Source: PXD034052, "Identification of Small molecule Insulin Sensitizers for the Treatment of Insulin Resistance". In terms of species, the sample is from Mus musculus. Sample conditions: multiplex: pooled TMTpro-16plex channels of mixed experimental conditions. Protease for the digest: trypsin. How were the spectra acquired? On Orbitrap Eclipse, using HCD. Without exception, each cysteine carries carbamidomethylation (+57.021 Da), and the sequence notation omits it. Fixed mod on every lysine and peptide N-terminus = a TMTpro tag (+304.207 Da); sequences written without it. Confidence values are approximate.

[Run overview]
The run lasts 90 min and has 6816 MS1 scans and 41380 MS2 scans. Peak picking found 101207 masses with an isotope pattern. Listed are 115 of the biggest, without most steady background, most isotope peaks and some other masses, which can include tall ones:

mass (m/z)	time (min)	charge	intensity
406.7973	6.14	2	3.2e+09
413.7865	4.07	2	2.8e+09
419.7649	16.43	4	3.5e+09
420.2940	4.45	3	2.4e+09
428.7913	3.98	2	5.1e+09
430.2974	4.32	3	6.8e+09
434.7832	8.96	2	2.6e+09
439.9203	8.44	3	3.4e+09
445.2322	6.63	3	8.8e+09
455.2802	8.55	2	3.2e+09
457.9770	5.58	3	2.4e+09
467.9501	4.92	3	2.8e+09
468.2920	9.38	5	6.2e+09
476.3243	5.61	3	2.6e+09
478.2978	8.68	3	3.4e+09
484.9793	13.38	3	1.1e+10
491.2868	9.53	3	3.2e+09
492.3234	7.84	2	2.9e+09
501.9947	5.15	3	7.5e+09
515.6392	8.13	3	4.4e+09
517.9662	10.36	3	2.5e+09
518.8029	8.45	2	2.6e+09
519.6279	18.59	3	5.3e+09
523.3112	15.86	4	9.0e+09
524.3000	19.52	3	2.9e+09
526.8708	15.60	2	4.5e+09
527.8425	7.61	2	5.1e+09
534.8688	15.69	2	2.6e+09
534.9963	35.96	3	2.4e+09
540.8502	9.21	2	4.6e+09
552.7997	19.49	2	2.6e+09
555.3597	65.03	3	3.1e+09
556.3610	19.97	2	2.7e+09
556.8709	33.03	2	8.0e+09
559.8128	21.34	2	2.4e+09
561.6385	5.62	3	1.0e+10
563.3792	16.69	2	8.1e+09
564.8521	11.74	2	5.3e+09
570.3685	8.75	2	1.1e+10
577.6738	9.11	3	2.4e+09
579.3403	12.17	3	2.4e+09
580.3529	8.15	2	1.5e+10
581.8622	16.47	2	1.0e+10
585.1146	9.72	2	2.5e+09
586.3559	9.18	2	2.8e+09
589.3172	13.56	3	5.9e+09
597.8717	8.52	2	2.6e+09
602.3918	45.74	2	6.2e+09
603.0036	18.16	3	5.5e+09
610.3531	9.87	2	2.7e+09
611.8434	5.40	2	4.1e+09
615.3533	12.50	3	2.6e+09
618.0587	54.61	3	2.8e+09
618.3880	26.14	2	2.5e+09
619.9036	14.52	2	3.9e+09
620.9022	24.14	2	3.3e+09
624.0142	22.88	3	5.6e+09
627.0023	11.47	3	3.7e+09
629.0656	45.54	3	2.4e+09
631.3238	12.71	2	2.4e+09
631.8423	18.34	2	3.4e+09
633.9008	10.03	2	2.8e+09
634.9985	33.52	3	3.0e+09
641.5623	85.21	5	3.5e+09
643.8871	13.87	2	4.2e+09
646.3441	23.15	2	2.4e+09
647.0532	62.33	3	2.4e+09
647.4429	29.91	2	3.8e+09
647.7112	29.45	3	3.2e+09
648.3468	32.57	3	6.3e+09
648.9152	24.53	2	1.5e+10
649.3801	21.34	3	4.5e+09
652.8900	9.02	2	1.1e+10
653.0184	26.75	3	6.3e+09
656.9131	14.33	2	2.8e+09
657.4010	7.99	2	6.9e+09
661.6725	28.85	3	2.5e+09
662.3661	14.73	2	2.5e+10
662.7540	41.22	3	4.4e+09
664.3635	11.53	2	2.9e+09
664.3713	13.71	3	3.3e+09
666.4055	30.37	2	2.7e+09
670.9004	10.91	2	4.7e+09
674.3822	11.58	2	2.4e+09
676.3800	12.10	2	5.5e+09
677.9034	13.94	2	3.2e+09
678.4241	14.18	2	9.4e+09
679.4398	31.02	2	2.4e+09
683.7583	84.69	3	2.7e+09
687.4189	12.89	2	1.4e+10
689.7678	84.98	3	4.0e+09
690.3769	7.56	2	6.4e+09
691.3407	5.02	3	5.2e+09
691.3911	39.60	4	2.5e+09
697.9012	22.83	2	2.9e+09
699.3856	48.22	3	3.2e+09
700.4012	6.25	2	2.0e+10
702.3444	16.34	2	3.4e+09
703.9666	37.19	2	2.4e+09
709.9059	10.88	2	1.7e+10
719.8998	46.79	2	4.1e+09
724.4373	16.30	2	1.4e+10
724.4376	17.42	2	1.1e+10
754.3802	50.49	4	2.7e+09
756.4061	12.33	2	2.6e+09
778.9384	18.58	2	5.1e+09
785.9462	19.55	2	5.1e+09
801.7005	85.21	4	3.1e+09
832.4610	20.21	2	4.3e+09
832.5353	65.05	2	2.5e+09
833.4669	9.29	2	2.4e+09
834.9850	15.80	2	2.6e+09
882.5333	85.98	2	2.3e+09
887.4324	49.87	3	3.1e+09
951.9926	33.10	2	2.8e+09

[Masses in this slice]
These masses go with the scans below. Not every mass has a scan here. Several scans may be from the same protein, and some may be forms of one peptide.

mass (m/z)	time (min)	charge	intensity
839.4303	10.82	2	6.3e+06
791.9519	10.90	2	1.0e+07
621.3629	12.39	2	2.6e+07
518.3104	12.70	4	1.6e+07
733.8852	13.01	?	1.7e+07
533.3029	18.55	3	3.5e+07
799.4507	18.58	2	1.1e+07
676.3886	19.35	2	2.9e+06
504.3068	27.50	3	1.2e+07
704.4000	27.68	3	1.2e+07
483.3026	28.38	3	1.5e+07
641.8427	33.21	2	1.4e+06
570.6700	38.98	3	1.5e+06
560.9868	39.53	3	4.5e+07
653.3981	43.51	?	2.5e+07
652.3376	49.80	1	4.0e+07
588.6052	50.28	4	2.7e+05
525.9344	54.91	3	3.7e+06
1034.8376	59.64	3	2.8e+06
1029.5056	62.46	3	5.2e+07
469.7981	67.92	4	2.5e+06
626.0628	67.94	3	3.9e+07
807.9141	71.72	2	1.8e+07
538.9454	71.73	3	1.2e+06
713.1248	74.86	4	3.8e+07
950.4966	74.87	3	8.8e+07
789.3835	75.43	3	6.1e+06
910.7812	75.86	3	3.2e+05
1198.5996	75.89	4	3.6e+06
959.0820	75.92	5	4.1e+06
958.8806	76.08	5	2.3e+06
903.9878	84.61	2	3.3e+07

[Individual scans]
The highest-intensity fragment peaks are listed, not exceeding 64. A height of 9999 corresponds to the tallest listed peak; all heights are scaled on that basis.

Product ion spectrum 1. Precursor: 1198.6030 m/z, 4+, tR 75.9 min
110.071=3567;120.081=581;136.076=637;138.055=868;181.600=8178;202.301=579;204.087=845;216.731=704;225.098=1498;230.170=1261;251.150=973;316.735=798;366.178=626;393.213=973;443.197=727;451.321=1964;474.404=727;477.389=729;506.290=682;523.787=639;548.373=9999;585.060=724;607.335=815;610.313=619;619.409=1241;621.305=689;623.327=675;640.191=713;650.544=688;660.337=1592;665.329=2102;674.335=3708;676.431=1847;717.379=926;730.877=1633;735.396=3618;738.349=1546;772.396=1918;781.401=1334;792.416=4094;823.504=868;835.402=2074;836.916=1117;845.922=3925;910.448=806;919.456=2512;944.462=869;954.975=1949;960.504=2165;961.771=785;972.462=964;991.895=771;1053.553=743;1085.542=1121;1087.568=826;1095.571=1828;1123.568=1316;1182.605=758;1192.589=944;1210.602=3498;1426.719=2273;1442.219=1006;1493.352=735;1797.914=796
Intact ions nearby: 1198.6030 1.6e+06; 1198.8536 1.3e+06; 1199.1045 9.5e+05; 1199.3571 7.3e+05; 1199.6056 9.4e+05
Annotation: {"110.071": "immonium H", "120.081": "immonium F", "136.076": "immonium Y", "225.098": "internal-SH", "251.150": "internal-HL", "366.178": "internal-DHL", "393.213": "internal-PPPT", "443.197": "internal-PMVD", "451.321": "y1", "506.290": "b2", "548.373": "y2", "607.335": "b3", "619.409": "y3", "621.305": "internal-PPPTPM", "674.335": "b10++", "676.431": "y4", "717.379": "b4-H2O", "730.877": "b11++", "735.396": "b4", "772.396": "b12-H2O++", "781.401": "b12++", "792.416": "b5", "823.504": "y5", "836.916": "b13-H2O++", "845.922": "b13++", "910.448": "b14-H2O++", "919.456": "b14++", "954.975": "b15++", "960.504": "b7", "1053.553": "y7", "1095.571": "a8", "1123.568": "b8", "1182.605": "y8", "1192.589": "b9-H2O", "1210.602": "b9", "1426.719": "y10", "1797.914": "y14"}
Rank 1: SNTQGPAYSHLTEFAPPPTPMVDHLVASNPFEDDFGAPK as its M+1 isotope
Confidence in the match: 95%
Also possible: n/a

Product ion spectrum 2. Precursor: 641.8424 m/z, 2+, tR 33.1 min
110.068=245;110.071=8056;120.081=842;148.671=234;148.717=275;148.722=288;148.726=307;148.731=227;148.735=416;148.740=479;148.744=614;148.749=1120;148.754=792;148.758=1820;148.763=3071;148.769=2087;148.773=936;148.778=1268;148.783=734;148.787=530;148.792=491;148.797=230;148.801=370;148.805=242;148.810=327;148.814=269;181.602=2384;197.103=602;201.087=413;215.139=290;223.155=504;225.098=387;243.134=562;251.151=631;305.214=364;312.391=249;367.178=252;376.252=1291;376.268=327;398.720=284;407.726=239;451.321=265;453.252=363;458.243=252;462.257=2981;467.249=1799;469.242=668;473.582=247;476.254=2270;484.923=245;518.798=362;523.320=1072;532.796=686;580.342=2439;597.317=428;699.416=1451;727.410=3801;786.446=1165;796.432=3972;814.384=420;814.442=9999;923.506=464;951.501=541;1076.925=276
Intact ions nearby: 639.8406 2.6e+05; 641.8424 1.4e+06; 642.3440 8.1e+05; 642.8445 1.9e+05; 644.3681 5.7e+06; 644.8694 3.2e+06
Annotation: {"110.071": "immonium H", "120.081": "immonium F", "197.103": "internal-SH-CO", "201.087": "y2-H2O", "215.139": "internal-LE-CO", "223.155": "internal-HL-CO", "225.098": "internal-SH", "243.134": "internal-LE", "251.151": "internal-HL", "305.214": "whole tag", "376.252": "b1", "467.249": "b6-H2O++", "469.242": "y4", "476.254": "b6++", "523.320": "b2", "532.796": "b7++", "580.342": "b3", "597.317": "b8++", "699.416": "a4", "727.410": "b4", "786.446": "a5", "796.432": "b5-H2O", "814.442": "b5", "923.506": "a6", "951.501": "b6"}
Rank 1: AFGFSHLEA
Confidence in the match: 99%
Also possible: n/a

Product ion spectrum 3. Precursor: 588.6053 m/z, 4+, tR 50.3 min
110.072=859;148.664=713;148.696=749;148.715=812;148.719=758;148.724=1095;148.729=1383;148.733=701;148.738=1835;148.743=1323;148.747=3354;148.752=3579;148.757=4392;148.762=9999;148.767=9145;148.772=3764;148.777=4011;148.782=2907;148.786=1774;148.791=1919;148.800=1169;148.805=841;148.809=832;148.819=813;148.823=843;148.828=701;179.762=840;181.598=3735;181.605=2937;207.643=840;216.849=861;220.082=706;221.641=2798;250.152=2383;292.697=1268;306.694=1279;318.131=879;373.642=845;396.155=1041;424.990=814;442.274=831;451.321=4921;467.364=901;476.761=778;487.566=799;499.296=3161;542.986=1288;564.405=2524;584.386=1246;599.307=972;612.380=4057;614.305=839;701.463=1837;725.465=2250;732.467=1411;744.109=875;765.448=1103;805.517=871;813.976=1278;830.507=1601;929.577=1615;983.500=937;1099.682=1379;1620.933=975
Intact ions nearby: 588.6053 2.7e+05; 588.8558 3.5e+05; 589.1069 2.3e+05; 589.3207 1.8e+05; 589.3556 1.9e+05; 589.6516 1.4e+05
Annotation: {"110.072": "immonium H", "221.641": "b1++", "250.152": "b2++", "306.694": "b3++", "318.131": "internal-SET", "442.274": "b1", "451.321": "y1", "499.296": "b2", "542.986": "y12+++", "564.405": "y2", "584.386": "a3", "599.307": "internal-PSETIA", "612.380": "b3", "701.463": "y3", "725.465": "b4", "765.448": "y11++", "813.976": "y12++", "830.507": "y4", "929.577": "y5", "1099.682": "y7"}
Rank 1: HGLLPSETIAVVEHIK
Confidence in the match: 99%
Also possible: n/a

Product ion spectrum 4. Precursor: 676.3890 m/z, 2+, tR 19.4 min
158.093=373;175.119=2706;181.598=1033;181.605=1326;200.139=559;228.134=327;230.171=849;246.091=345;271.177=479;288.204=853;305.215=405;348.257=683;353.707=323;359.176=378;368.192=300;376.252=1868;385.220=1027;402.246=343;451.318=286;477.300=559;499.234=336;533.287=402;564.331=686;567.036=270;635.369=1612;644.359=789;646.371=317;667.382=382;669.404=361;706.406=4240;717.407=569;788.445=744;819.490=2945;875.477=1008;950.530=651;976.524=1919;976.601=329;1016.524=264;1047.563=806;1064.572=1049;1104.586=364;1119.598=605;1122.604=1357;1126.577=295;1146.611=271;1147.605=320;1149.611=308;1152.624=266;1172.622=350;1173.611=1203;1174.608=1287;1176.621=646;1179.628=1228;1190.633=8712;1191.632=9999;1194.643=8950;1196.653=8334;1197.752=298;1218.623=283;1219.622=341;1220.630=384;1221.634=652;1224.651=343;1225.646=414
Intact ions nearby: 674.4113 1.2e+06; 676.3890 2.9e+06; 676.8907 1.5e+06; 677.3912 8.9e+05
Annotation: {"158.093": "y1-NH3", "175.119": "y1", "271.177": "y2-NH3", "288.204": "y2", "305.215": "whole tag", "348.257": "a1", "359.176": "internal-LMN", "376.252": "b1", "385.220": "y3-NH3", "402.246": "y3", "477.300": "b2", "533.287": "y4", "564.331": "b3", "635.369": "b4", "646.371": "y5", "667.382": "precursor-H2O++", "706.406": "b5", "717.407": "y6", "788.445": "y7", "819.490": "b6", "875.477": "y8", "950.530": "b7", "976.524": "y9", "1064.572": "b8"}
Rank 1: ATSAALMNIR
Confidence in the match: 99%
Also possible: n/a

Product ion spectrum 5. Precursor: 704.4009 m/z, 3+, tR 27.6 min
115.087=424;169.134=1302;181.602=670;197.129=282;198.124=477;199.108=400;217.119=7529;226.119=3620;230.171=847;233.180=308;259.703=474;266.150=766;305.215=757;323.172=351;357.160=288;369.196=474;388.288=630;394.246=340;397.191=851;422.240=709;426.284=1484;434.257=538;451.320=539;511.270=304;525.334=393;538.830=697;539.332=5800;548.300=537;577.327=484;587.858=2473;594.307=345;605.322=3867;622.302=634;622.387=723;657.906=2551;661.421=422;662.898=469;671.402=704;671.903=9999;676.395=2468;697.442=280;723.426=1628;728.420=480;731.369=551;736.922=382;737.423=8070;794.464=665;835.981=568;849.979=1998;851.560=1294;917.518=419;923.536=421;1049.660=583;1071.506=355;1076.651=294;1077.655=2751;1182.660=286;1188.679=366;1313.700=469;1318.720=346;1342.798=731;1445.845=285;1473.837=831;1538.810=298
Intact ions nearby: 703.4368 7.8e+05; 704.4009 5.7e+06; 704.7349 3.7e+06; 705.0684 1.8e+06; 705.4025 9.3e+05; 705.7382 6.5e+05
Annotation: none made
Rank 1: not identified

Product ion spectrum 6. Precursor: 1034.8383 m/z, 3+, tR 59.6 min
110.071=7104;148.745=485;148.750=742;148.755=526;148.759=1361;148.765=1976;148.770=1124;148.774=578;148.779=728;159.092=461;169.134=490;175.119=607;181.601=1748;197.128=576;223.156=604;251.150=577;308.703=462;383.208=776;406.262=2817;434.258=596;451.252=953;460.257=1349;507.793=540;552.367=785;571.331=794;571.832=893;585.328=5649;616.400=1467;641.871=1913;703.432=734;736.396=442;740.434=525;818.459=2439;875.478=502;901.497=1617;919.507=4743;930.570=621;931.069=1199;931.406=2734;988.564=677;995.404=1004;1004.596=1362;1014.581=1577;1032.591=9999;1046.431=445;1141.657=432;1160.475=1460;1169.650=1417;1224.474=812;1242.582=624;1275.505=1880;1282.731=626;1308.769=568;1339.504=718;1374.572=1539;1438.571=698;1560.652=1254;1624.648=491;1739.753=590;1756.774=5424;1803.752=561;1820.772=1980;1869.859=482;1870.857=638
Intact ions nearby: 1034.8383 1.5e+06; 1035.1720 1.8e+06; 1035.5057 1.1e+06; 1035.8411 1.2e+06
Annotation: {"110.071": "immonium H", "159.092": "immonium W", "169.134": "internal-PV-CO", "175.119": "y1", "197.128": "internal-PV", "223.156": "internal-LH-CO", "251.150": "internal-LH", "383.208": "internal-PVW", "406.262": "b1", "585.328": "b8++", "616.400": "b3", "641.871": "b9++", "703.432": "b4", "818.459": "b5", "901.497": "b6-H2O", "919.507": "b6", "931.406": "y9-CH4SO", "995.404": "y9", "1004.596": "a7", "1014.581": "b7-H2O", "1032.591": "b7", "1046.431": "y10-CH4SO", "1141.657": "a8", "1160.475": "y11-CH4SO", "1169.650": "b8", "1224.474": "y11", "1275.505": "y12-CH4SO", "1282.731": "b9", "1339.504": "y12", "1374.572": "y13-CH4SO", "1438.571": "y13", "1560.652": "y14-CH4SO", "1624.648": "y14", "1756.774": "y16-CH4SO", "1803.752": "y16-NH3", "1820.772": "y16", "1869.859": "y17-CH4SO", "1870.857": "y17-CH4SO isotope"}
Rank 1: TPLSDTLHLPVWVDNDGNCAAM[Oxidation]AER
Confidence in the match: 99%
Also possible: n/a

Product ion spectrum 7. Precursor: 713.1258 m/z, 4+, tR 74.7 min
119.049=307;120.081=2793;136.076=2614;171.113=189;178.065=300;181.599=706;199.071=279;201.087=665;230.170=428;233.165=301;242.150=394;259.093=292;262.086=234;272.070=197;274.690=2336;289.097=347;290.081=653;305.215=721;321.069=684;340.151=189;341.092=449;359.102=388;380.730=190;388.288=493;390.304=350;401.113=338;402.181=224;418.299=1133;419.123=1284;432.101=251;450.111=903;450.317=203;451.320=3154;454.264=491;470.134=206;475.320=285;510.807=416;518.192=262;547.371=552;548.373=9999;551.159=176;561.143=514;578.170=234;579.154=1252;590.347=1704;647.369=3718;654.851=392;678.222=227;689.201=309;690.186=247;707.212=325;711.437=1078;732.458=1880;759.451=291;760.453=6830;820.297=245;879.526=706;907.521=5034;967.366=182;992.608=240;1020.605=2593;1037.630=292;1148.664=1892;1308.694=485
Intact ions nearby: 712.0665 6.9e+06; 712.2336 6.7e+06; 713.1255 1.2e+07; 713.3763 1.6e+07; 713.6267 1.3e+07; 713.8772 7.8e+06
Annotation: {"120.081": "immonium F", "136.076": "immonium Y", "171.113": "internal-GL", "201.087": "internal-AE", "242.150": "internal-LQ", "259.093": "internal-EE", "262.086": "internal-CE-CO", "272.070": "internal-CE-H2O", "274.690": "y2++", "289.097": "internal-QC", "290.081": "internal-CE", "305.215": "whole tag", "321.069": "internal-CC", "390.304": "a1", "401.113": "internal-CEE-H2O", "402.181": "internal-LQC", "418.299": "b1", "419.123": "internal-CEE", "432.101": "internal-CCE-H2O", "450.111": "internal-CCE", "451.320": "y1", "475.320": "b2", "518.192": "internal-CEEV", "548.373": "y2", "578.170": "internal-QCCE", "579.154": "internal-CCEE", "590.347": "b3", "647.369": "b4", "711.437": "y3", "732.458": "a5", "760.453": "b5", "879.526": "a6", "907.521": "b6", "992.608": "a7", "1020.605": "b7", "1148.664": "b8", "1308.694": "b9"}
Rank 1: LGDGLFLQCCEEVAELYPK
Confidence in the match: 99%
Also possible: n/a

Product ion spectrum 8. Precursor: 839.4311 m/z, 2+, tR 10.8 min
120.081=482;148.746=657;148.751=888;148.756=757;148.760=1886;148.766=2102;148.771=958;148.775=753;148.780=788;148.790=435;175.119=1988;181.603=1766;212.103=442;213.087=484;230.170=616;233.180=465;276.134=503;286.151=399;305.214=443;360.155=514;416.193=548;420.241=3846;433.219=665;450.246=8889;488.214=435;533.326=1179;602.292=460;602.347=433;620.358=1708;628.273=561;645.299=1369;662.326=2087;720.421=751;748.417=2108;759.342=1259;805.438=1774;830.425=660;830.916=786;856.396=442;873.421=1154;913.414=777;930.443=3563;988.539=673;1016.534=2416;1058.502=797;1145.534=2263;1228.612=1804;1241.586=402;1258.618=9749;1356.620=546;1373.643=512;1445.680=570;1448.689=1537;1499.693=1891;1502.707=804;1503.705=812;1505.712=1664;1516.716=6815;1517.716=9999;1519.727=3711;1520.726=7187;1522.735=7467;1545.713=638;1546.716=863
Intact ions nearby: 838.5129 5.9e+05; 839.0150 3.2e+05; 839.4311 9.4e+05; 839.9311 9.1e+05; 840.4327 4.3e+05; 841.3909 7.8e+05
Annotation: {"120.081": "immonium F", "175.119": "y1", "212.103": "internal-PN", "213.087": "internal-PD", "276.134": "internal-FQ", "286.151": "y2-NH3", "305.214": "whole tag", "360.155": "internal-PDF", "420.241": "b1", "433.219": "y3-NH3", "450.246": "y3", "488.214": "internal-PDFQ", "533.326": "b2", "602.347": "b3-H2O", "620.358": "b3", "645.299": "y5-NH3", "662.326": "y5", "720.421": "a4", "748.417": "b4", "759.342": "y6-NH3", "805.438": "b5", "830.425": "precursor-H2O++", "830.916": "precursor-NH3++", "856.396": "y7-NH3", "873.421": "y7", "913.414": "y8-NH3", "930.443": "y8", "988.539": "a7", "1016.534": "b7", "1058.502": "y9", "1145.534": "y10", "1228.612": "b9", "1241.586": "y11-NH3", "1258.618": "y11"}
Rank 1: DLSQGPNPDFQR
Confidence in the match: 99%
Also possible: n/a

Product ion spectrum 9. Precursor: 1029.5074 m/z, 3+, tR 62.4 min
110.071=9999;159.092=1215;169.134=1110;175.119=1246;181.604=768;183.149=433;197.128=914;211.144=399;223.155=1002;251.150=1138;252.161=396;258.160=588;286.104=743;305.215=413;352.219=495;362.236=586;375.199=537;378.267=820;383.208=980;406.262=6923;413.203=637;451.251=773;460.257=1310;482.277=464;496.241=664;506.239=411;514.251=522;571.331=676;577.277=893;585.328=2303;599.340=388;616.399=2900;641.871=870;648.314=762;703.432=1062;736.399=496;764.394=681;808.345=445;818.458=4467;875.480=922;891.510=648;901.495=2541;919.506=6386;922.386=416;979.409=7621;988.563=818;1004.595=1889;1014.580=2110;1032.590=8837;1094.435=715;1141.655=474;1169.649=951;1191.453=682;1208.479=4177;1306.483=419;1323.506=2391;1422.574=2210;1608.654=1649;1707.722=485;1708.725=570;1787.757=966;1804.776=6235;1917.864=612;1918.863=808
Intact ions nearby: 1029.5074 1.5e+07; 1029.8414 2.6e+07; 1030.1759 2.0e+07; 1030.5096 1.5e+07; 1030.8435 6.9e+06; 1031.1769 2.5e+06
Compared with scan 6, the neutral mass is about 15.99 Da lighter. The peaks in common include that scan's b4, b5, b6, b7, b8, b8++, b9++ and y1. Shifted by that mass: scan 6's y9 to 979.409, y11 to 1208.479, y12 to 1323.506, y13 to 1422.574, y14 to 1608.654.
Annotation: {"110.071": "immonium H", "159.092": "immonium W", "169.134": "internal-PV-CO", "175.119": "y1", "183.149": "internal-PL-CO", "197.128": "internal-PV", "211.144": "internal-PL", "223.155": "internal-LH-CO", "251.150": "internal-LH", "305.215": "whole tag", "375.199": "y3", "378.267": "a1", "383.208": "internal-PVW", "406.262": "b1", "413.203": "internal-PLSD", "482.277": "internal-PVWV", "506.239": "y4", "514.251": "internal-PLSDT", "577.277": "y5", "585.328": "b8++", "616.399": "b3", "641.871": "b9++", "648.314": "y6", "703.432": "b4", "808.345": "y7", "818.458": "b5", "891.510": "a6", "901.495": "b6-H2O", "919.506": "b6", "922.386": "y8", "979.409": "y9", "1004.595": "a7", "1014.580": "b7-H2O", "1032.590": "b7", "1094.435": "y10", "1141.655": "a8", "1169.649": "b8", "1191.453": "y11-NH3", "1208.479": "y11", "1306.483": "y12-NH3", "1323.506": "y12", "1422.574": "y13", "1608.654": "y14", "1707.722": "y15", "1708.725": "y15 isotope", "1787.757": "y16-NH3", "1804.776": "y16", "1917.864": "y17", "1918.863": "y17 isotope"}
Rank 1: TPLSDTLHLPVWVDNDGNCAAMAER
Confidence in the match: 99%
Also possible: n/a

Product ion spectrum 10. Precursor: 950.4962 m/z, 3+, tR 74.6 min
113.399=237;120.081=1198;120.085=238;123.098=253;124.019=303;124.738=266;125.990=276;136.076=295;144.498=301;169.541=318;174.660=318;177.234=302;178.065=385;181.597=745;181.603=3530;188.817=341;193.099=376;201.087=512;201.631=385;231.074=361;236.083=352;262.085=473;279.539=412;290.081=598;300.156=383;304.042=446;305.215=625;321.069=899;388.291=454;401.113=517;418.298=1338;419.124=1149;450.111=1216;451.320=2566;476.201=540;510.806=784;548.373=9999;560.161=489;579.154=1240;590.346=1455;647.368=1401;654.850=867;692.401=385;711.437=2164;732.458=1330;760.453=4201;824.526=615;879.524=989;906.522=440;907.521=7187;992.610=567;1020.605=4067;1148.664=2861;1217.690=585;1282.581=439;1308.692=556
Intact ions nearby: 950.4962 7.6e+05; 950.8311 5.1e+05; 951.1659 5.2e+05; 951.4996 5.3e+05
Same neutral mass as scan 7, at another charge and at about the same time. Shared peaks include scan 7's b5, b6, b7, b8, b9, y1, y2 and y3.
Annotation: {"120.081": "immonium F", "136.076": "immonium Y", "201.087": "internal-AE", "262.085": "internal-CE-CO", "290.081": "internal-CE", "300.156": "internal-EVA", "305.215": "whole tag", "321.069": "internal-CC", "401.113": "internal-CEE-H2O", "418.298": "b1", "419.124": "internal-CEE", "450.111": "internal-CCE", "451.320": "y1", "548.373": "y2", "579.154": "internal-CCEE", "590.346": "b3", "647.368": "b4", "711.437": "y3", "732.458": "a5", "760.453": "b5", "824.526": "y4", "879.524": "a6", "907.521": "b6", "992.610": "a7", "1020.605": "b7", "1148.664": "b8", "1308.692": "b9"}
Rank 1: LGDGLFLQCCEEVAELYPK
Confidence in the match: 99%
Also possible: n/a

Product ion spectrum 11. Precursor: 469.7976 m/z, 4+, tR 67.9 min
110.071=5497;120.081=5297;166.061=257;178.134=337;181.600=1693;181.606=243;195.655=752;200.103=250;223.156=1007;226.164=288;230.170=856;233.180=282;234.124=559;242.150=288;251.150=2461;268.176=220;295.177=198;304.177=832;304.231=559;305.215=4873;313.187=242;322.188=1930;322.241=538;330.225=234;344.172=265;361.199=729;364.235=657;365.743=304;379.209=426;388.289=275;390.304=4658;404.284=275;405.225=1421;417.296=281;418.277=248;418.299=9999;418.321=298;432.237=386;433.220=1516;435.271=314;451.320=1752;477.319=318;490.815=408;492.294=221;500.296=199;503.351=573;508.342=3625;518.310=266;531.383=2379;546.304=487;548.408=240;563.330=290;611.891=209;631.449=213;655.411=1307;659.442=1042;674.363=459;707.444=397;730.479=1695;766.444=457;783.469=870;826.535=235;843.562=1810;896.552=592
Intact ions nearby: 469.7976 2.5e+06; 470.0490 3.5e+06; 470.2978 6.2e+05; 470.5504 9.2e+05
Annotation: {"110.071": "immonium H", "120.081": "immonium F", "200.103": "internal-QA", "223.156": "internal-LH-CO", "226.164": "y1++", "242.150": "internal-LQ", "251.150": "internal-LH", "305.215": "whole tag", "313.187": "internal-LQA", "322.188": "internal-ALH", "364.235": "internal-LHL", "379.209": "internal-HLQ", "390.304": "a1", "418.299": "b1", "435.271": "internal-ALHL", "451.320": "y1", "490.815": "b6++", "492.294": "internal-LHLQ", "508.342": "y2", "531.383": "b2", "631.449": "a3", "655.411": "y3", "659.442": "b3", "730.479": "b4", "766.444": "y4-NH3", "783.469": "y4", "826.535": "b5-NH3", "843.562": "b5", "896.552": "y5"}
Rank 1: ILQALHLQFGK
Confidence in the match: 99%
Also possible: n/a

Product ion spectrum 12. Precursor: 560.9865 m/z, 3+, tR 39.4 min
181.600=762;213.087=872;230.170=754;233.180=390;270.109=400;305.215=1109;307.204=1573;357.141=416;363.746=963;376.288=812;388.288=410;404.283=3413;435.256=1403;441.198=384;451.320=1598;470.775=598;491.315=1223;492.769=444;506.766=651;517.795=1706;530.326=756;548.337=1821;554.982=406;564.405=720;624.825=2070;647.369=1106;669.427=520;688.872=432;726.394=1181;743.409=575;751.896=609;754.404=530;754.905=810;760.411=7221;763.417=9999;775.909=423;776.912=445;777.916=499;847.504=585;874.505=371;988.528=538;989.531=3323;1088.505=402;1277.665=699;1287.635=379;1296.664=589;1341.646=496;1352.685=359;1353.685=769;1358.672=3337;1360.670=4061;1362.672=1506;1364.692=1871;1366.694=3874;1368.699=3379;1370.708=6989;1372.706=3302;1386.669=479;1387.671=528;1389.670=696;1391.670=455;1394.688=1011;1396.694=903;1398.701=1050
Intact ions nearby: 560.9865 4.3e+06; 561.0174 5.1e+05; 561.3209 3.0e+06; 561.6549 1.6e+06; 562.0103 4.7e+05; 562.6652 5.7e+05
Annotation: {"305.215": "whole tag", "376.288": "a1", "404.283": "b1", "451.320": "y1", "517.795": "y6++", "554.982": "precursor-H2O+++", "647.369": "b3", "1277.665": "y8"}
Rank 1: VQDTFTYAK
Confidence in the match: 70%
Also possible: n/a

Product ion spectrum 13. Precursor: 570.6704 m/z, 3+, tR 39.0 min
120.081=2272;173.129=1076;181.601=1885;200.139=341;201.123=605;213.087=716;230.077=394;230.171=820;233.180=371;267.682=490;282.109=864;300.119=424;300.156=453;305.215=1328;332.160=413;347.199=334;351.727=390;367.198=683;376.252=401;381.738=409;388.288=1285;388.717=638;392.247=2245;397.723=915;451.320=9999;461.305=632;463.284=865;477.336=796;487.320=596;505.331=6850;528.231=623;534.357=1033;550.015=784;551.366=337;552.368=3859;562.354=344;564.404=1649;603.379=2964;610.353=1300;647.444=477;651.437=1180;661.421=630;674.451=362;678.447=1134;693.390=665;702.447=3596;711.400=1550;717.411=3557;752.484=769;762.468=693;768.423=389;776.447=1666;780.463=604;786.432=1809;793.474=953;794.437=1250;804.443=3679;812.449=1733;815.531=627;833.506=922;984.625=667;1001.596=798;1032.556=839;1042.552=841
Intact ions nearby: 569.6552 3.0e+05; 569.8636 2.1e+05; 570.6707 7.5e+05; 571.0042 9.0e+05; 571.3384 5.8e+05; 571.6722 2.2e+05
Annotation: {"173.129": "internal-SL-CO", "201.123": "internal-SL", "213.087": "internal-PD", "230.077": "internal-DN", "282.109": "internal-PDS-H2O", "300.119": "internal-PDS", "305.215": "whole tag", "392.247": "b1", "451.320": "y1", "477.336": "a2", "487.320": "b2-H2O", "505.331": "b2", "528.231": "internal-PDSLD", "564.404": "y2", "661.421": "y3-NH3", "678.447": "y3", "717.411": "b4", "776.447": "y4-NH3", "786.432": "b5-H2O", "793.474": "y4", "804.443": "b5", "1032.556": "b7"}
Rank 1: SLPDSLDNLK
Confidence in the match: 99%
Also possible: n/a

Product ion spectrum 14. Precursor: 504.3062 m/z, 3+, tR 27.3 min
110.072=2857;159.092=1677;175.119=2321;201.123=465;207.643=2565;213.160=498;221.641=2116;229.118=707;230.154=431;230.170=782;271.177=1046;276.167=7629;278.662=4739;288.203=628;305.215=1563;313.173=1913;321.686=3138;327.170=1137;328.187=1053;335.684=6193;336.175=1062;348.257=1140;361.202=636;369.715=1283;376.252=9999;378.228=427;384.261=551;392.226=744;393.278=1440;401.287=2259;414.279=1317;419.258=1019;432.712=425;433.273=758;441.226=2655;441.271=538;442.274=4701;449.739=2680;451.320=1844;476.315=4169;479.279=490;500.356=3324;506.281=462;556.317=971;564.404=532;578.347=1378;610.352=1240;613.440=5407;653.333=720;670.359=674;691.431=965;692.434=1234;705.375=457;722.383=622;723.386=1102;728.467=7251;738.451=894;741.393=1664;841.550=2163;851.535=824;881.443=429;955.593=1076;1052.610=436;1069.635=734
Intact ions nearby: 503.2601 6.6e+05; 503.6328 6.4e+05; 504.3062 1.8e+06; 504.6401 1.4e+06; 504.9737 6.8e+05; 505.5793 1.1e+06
Annotation: {"110.072": "immonium H", "175.119": "y1", "201.123": "internal-LD-CO", "213.160": "internal-LV", "221.641": "b1++", "229.118": "internal-LD", "271.177": "y2-NH3", "278.662": "b2++", "288.203": "y2", "305.215": "whole tag", "327.170": "b3-NH3++", "328.187": "internal-DLV", "335.684": "b3++", "384.261": "y3-NH3", "392.226": "b4++", "401.287": "y3", "414.279": "a1", "441.226": "b5-NH3++", "441.271": "internal-LDLV", "442.274": "b1", "449.739": "b5++", "500.356": "y4", "506.281": "b6++", "556.317": "b2", "613.440": "y5", "653.333": "b3-NH3", "670.359": "b3", "728.467": "y6", "841.550": "y7", "881.443": "b5-NH3", "955.593": "y8", "1052.610": "y9-NH3", "1069.635": "y9"}
Rank 1: HNNLDLVIIR
Confidence in the match: 99%
Also possible: n/a

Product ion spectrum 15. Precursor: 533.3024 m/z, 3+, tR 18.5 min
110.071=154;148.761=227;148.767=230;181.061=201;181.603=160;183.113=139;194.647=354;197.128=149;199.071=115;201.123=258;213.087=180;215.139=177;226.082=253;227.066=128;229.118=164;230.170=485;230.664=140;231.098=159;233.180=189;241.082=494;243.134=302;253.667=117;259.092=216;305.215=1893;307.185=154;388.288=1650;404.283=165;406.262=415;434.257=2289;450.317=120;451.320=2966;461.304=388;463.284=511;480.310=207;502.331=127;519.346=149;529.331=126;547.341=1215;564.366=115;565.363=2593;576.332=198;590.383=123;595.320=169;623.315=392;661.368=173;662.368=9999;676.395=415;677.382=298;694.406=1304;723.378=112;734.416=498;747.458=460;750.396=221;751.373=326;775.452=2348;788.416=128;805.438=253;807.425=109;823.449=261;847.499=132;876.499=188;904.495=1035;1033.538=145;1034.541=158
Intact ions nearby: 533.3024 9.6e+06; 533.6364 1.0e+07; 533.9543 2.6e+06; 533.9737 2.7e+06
Annotation: {"201.123": "internal-LD-CO", "215.139": "internal-LE-CO", "229.118": "internal-LD", "231.098": "internal-EE-CO", "241.082": "internal-EE-H2O", "243.134": "internal-LE", "259.092": "internal-EE", "305.215": "whole tag", "406.262": "a1", "434.257": "b1", "451.320": "y1", "519.346": "a2", "529.331": "b2-H2O", "547.341": "b2", "565.363": "y2", "662.368": "b3", "676.395": "y3-H2O", "677.382": "y3-NH3", "694.406": "y3", "747.458": "a4", "775.452": "b4", "805.438": "y4-H2O", "823.449": "y4", "876.499": "a5", "904.495": "b5", "1033.538": "b6", "1034.541": "y6-NH3"}
Rank 1: ELDLEENK
Confidence in the match: 99%
Also possible: n/a

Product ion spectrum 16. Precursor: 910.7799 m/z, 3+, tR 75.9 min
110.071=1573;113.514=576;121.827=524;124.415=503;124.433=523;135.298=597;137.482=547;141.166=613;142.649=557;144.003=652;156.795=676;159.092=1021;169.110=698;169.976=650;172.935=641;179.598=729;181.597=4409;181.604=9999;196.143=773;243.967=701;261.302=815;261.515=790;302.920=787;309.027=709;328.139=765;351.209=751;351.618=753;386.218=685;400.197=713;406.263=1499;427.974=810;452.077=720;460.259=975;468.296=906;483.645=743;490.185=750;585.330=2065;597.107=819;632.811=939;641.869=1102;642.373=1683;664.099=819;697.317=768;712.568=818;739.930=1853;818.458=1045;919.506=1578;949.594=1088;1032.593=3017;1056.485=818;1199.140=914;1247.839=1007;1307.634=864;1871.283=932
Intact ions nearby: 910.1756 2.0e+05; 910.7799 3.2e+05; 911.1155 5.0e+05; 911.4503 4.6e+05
Against scan 9, this peptide measures about 356.18 Da lighter. Shared peaks include that scan's b1, b5, b6, b7, b8++ and b9++.
Annotation: {"110.071": "immonium H", "159.092": "immonium W", "406.263": "b1", "585.330": "b8++", "641.869": "b9++", "642.373": "b9++ isotope", "739.930": "b11++", "818.458": "b5", "919.506": "b6", "1032.593": "b7"}
Rank 1: TPLSDTLHLPVWVDNDGNCAAM
Confidence in the match: 90%
Also possible: n/a

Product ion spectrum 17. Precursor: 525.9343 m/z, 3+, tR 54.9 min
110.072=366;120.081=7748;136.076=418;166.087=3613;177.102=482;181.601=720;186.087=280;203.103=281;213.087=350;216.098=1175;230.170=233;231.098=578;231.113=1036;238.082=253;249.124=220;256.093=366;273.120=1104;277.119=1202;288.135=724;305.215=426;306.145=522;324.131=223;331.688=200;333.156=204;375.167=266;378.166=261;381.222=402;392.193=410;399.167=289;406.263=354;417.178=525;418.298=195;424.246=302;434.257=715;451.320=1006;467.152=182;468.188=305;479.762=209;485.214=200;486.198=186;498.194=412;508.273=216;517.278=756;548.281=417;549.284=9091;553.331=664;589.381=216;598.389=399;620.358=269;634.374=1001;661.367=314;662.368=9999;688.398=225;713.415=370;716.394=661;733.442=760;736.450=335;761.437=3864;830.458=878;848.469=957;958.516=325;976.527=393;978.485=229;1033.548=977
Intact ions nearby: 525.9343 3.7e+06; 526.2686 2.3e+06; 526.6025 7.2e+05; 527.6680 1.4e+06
Annotation: {"120.081": "immonium F", "166.087": "y1", "186.087": "internal-QG", "203.103": "internal-TE-CO", "213.087": "internal-TE-H2O", "216.098": "internal-SQ", "231.098": "internal-TE", "231.113": "internal-FT-H2O", "249.124": "internal-FT", "273.120": "internal-SQG", "277.119": "y2-H2O", "288.135": "internal-GFT-H2O", "305.215": "whole tag", "306.145": "internal-GFT", "333.156": "internal-QGF", "378.166": "y3-H2O", "406.263": "a1", "434.257": "b1", "549.284": "b2", "634.374": "a3", "662.368": "b3", "733.442": "a4", "761.437": "b4", "830.458": "b5-H2O", "848.469": "b5", "958.516": "b6-H2O", "976.527": "b6", "1033.548": "b7"}
Rank 1: EDLVSQGFTEF
Confidence in the match: 99%
Also possible: n/a

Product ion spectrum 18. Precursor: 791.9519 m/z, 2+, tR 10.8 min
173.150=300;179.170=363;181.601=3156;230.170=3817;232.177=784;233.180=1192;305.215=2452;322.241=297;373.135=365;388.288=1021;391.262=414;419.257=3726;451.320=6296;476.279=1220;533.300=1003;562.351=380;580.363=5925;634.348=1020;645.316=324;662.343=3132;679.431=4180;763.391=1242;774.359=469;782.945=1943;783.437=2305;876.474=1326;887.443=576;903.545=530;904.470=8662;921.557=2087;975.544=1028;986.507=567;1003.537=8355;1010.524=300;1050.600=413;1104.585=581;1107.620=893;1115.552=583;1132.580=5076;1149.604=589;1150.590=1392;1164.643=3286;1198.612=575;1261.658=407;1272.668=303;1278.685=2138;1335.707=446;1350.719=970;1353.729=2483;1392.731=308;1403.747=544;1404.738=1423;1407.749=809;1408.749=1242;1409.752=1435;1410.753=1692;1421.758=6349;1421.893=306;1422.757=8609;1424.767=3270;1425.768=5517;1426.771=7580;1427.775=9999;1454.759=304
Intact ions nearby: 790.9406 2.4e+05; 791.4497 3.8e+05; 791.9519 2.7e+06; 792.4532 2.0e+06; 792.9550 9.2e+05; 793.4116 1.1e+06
Annotation: {"305.215": "whole tag", "373.135": "internal-GGEE", "391.262": "a1", "419.257": "b1", "451.320": "y1", "476.279": "b2", "533.300": "b3", "562.351": "y2-H2O", "580.363": "y2", "634.348": "a4", "645.316": "b4-NH3", "662.343": "b4", "679.431": "y3", "774.359": "b5-NH3", "782.945": "precursor-H2O++", "783.437": "precursor-NH3++", "876.474": "a6", "887.443": "b6-NH3", "903.545": "y5-H2O", "904.470": "b6", "921.557": "y5", "975.544": "a7", "986.507": "b7-NH3", "1003.537": "b7", "1050.600": "y6", "1104.585": "a8", "1107.620": "y7", "1115.552": "b8-NH3", "1132.580": "b8", "1164.643": "y8"}
Rank 1: NGGEELVEK
Confidence in the match: 99%
Also possible: n/a

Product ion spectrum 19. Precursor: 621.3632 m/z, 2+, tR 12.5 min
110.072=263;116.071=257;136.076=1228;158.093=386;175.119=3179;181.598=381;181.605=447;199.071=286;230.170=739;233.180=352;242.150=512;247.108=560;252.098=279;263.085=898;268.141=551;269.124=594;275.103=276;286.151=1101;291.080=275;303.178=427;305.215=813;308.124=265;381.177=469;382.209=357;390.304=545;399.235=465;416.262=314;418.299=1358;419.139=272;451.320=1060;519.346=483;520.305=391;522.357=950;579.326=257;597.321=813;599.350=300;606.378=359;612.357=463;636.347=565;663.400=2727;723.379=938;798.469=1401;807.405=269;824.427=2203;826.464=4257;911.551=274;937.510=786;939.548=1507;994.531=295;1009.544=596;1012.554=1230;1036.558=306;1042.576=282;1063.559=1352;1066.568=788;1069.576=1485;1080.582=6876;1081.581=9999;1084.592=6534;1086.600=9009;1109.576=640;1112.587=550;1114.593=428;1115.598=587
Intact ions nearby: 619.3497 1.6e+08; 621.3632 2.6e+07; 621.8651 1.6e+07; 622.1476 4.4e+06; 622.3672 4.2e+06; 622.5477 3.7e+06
Annotation: {"136.076": "immonium Y", "158.093": "y1-NH3", "175.119": "y1", "286.151": "y2-NH3", "303.178": "y2", "305.215": "whole tag", "308.124": "internal-SGY", "390.304": "a1", "399.235": "y3-NH3", "416.262": "y3", "418.299": "b1", "519.346": "b2", "579.326": "y4", "606.378": "b3", "612.357": "precursor-H2O++", "636.347": "y5", "663.400": "b4", "723.379": "y6", "798.469": "a5", "807.405": "y7-NH3", "824.427": "y7", "826.464": "b5", "911.551": "a6", "939.548": "b6"}
Rank 1: LTSGYLQR
Confidence in the match: 99%
Also possible: n/a

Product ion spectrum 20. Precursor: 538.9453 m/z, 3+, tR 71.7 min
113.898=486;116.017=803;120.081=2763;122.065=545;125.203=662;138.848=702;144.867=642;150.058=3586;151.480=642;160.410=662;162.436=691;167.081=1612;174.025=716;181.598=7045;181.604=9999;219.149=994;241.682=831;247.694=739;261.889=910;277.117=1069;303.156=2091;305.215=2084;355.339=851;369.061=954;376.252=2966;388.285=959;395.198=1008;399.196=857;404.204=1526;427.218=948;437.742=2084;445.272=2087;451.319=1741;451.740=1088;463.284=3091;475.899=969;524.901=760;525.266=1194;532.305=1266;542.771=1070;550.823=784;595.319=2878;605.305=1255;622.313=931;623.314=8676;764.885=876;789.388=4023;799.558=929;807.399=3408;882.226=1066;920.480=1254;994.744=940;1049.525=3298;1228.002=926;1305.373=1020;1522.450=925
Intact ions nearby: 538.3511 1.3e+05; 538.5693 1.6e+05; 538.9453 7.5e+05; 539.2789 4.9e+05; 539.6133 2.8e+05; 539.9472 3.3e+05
Annotation: {"120.081": "immonium F", "150.058": "y1", "305.215": "whole tag", "376.252": "b1", "427.218": "internal-PSLE", "445.272": "b2-H2O", "463.284": "b2", "595.319": "a3", "605.305": "b3-H2O", "623.314": "b3", "789.388": "b5-H2O", "807.399": "b5", "920.480": "b6", "1049.525": "b7"}
Rank 1: ASCPSLEFVGLM
Confidence in the match: 99%
Also possible: n/a

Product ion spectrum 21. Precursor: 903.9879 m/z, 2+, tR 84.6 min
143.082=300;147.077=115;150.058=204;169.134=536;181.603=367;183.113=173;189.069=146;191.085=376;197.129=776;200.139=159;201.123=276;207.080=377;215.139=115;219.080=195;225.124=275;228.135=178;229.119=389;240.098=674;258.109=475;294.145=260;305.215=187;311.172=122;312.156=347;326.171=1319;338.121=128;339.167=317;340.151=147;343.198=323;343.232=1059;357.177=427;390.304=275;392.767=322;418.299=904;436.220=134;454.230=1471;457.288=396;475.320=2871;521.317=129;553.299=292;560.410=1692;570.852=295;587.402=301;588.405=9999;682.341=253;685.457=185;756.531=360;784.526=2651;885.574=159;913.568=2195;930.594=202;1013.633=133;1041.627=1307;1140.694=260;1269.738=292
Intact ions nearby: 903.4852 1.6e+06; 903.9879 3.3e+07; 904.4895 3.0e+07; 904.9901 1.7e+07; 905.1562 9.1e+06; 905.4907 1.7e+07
Annotation: {"150.058": "y1", "169.134": "internal-PV-CO", "183.113": "internal-LS-H2O", "189.069": "y2-H2O", "191.085": "internal-SM-CO", "197.129": "internal-PV", "200.139": "internal-QV-CO", "201.123": "internal-LS", "207.080": "y2", "219.080": "internal-SM", "228.135": "internal-QV", "229.119": "internal-VE", "240.098": "internal-EQ-H2O", "258.109": "internal-EQ", "305.215": "whole tag", "326.171": "internal-PVE", "338.121": "y3", "339.167": "internal-VEQ-H2O", "357.177": "internal-VEQ", "390.304": "a1", "418.299": "b1", "454.230": "internal-PVEQ", "475.320": "b2", "553.299": "internal-PVEQV", "560.410": "a3", "588.405": "b3", "682.341": "internal-PVEQVE", "685.457": "b4", "756.531": "a5", "784.526": "b5", "885.574": "a6", "913.568": "b6", "1013.633": "a7", "1041.627": "b7", "1140.694": "b8", "1269.738": "b9"}
Rank 1: LGIPVEQVELSMGM
Confidence in the match: 99%
Also possible: n/a

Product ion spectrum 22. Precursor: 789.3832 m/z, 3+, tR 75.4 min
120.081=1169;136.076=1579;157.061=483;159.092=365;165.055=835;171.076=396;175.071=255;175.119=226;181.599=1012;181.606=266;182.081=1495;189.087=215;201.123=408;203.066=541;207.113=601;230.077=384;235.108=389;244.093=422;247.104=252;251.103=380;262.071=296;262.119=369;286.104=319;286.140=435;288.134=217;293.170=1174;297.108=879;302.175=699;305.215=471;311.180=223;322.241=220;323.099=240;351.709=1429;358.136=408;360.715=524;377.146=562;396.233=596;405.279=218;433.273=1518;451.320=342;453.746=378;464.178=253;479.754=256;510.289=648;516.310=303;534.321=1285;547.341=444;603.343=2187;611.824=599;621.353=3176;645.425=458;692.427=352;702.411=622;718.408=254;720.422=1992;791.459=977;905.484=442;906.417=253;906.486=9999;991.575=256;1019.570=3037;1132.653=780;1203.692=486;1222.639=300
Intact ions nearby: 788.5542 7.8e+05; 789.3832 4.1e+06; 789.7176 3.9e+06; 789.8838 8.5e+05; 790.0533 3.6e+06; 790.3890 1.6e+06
Annotation: {"120.081": "immonium F", "136.076": "immonium Y", "171.076": "internal-TS-H2O", "175.071": "internal-SD-CO", "182.081": "y1", "189.087": "internal-TS", "203.066": "internal-SD", "207.113": "internal-SF-CO", "230.077": "internal-ND", "235.108": "internal-SF", "244.093": "internal-DQ", "262.119": "internal-FN", "286.140": "internal-VAD", "297.108": "y2", "305.215": "whole tag", "358.136": "internal-NDQ", "377.146": "internal-FND", "405.279": "a1", "433.273": "b1", "464.178": "internal-SFND", "516.310": "b2-H2O", "534.321": "b2", "603.343": "b3-H2O", "621.353": "b3", "692.427": "a4", "702.411": "b4-H2O", "720.422": "b4", "791.459": "b5", "906.486": "b6", "991.575": "a7", "1019.570": "b7", "1132.653": "b8", "1203.692": "b9"}
Rank 1: QTSVADLLASFNDQSTSDY
Confidence in the match: 99%
Also possible: n/a

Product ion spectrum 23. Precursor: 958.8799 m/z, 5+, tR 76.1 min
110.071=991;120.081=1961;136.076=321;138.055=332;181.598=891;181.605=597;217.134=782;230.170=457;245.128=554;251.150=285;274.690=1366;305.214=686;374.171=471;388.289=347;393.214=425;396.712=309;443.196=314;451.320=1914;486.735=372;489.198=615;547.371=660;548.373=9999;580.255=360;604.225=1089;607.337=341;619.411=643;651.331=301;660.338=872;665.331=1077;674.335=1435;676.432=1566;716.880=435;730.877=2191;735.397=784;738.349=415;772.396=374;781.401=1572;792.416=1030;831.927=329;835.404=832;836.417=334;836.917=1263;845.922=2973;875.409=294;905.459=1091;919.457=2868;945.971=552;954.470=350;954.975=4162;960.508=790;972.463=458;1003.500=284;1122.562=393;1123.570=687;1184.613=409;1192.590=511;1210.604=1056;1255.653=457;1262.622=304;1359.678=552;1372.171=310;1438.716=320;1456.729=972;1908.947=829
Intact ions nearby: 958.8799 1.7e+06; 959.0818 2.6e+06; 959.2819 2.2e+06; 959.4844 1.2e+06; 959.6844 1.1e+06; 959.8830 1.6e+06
Annotation: {"110.071": "immonium H", "120.081": "immonium F", "136.076": "immonium Y", "217.134": "internal-PF-CO", "245.128": "internal-PF", "251.150": "internal-HL", "274.690": "y2++", "305.214": "whole tag", "374.171": "internal-PFE", "393.214": "internal-PPPT", "443.196": "internal-PMVD", "451.320": "y1", "489.198": "internal-PFED", "548.373": "y2", "580.255": "internal-PMVDH", "604.225": "internal-PFEDD", "607.337": "b3", "619.411": "y3", "665.331": "y9++", "674.335": "b10++", "676.432": "y4", "730.877": "b11++", "735.397": "b4", "772.396": "b12-H2O++", "781.401": "b12++", "792.416": "b5", "836.917": "b13-H2O++", "845.922": "b13++", "919.457": "b14++", "945.971": "b15-H2O++", "954.975": "b15++", "960.508": "b7", "1003.500": "b16++", "1122.562": "y18-H2O++", "1123.570": "b8", "1192.590": "b9-H2O", "1210.604": "b9", "1372.171": "b23++", "1908.947": "b15"}
Rank 1: SNTQGPAYSHLTEFAPPPTPMVDHLVASNPFEDDFGAPK
Confidence in the match: 99%
Also possible: n/a

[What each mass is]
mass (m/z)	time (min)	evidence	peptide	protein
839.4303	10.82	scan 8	DLSQGPNPDFQR	Plpbp
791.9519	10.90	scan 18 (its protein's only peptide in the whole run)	NGGEELVEK	Ilkap (rests on one peptide)
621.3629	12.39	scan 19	LTSGYLQR	Otub1
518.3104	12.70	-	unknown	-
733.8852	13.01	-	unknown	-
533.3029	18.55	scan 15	ELDLEENK	Shoc2
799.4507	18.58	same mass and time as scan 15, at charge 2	ELDLEENK	Shoc2
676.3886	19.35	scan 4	ATSAALMNIR	Gne
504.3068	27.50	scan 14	HNNLDLVIIR	Idh3b
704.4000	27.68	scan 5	unknown	-
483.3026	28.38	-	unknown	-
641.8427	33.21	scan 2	AFGFSHLEA	Otub1
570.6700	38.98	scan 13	SLPDSLDNLK	Shoc2
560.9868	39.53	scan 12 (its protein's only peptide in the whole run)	VQDTFTYAK (uncertain)	Slc7a6, if the peptide is right (rests on one peptide)
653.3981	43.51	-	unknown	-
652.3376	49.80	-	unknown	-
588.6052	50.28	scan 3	HGLLPSETIAVVEHIK	Plpbp
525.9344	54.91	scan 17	EDLVSQGFTEF	Otub1
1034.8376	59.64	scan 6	TPLSDTLHLPVWVDNDGNCAAM[Oxidation]AER	Gne
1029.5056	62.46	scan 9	TPLSDTLHLPVWVDNDGNCAAMAER	Gne
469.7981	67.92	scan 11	ILQALHLQFGK	Gne
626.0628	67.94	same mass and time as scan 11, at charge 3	ILQALHLQFGK	Gne
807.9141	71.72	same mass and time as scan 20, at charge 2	ASCPSLEFVGLM	Plpbp
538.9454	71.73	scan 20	ASCPSLEFVGLM	Plpbp
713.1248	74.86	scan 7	LGDGLFLQCCEEVAELYPK	Idh3b
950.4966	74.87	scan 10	LGDGLFLQCCEEVAELYPK	Idh3b
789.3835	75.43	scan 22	QTSVADLLASFNDQSTSDY	Otub1
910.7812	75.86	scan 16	TPLSDTLHLPVWVDNDGNCAAM	Gne
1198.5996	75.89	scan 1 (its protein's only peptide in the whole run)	SNTQGPAYSHLTEFAPPPTPMVDHLVASNPFEDDFGAPK as its M+1 isotope	Pygo2 (rests on one peptide)
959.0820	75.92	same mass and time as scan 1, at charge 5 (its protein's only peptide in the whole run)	SNTQGPAYSHLTEFAPPPTPMVDHLVASNPFEDDFGAPK as its M+1 isotope	Pygo2 (rests on one peptide)
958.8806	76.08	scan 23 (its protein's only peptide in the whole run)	SNTQGPAYSHLTEFAPPPTPMVDHLVASNPFEDDFGAPK	Pygo2 (rests on one peptide)
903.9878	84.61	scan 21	LGIPVEQVELSMGM	Plpbp

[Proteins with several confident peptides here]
- Scans 2, 17, 19 and 22: 4 peptides of Ubiquitin thioesterase OTUB1 (Otub1, Q7TQI3). These scans cover residues 95-103, 123-133, 152-170 and 178-185 of its 271 residues.
- Scans 3, 8, 20 and 21: 4 peptides of Pyridoxal phosphate homeostasis protein (Plpbp, Q9Z2Y8). These scans cover residues 154-181, 189-200 and 212-225 of its 274 residues.
- Scans 4, 6, 9, 11 and 16: 4 peptides of Bifunctional UDP-N-acetylglucosamine 2-epimerase/N-acetylmannosamine kinase (Gne, Q91WG8). These scans cover residues 120-129, 343-353 and 502-526 of its 722 residues.
- Scans 7, 10 and 14: 2 peptides of Isocitrate dehydrogenase [NAD] subunit, mitochondrial (Idh3b, Q91VA7). These scans cover residues 154-163 and 223-241 of its 384 residues.
- Scans 13 and 15: 2 peptides of Leucine-rich repeat protein SHOC-2 (Shoc2, O88520). These scans cover residues 160-169 and 452-459 of its 582 residues.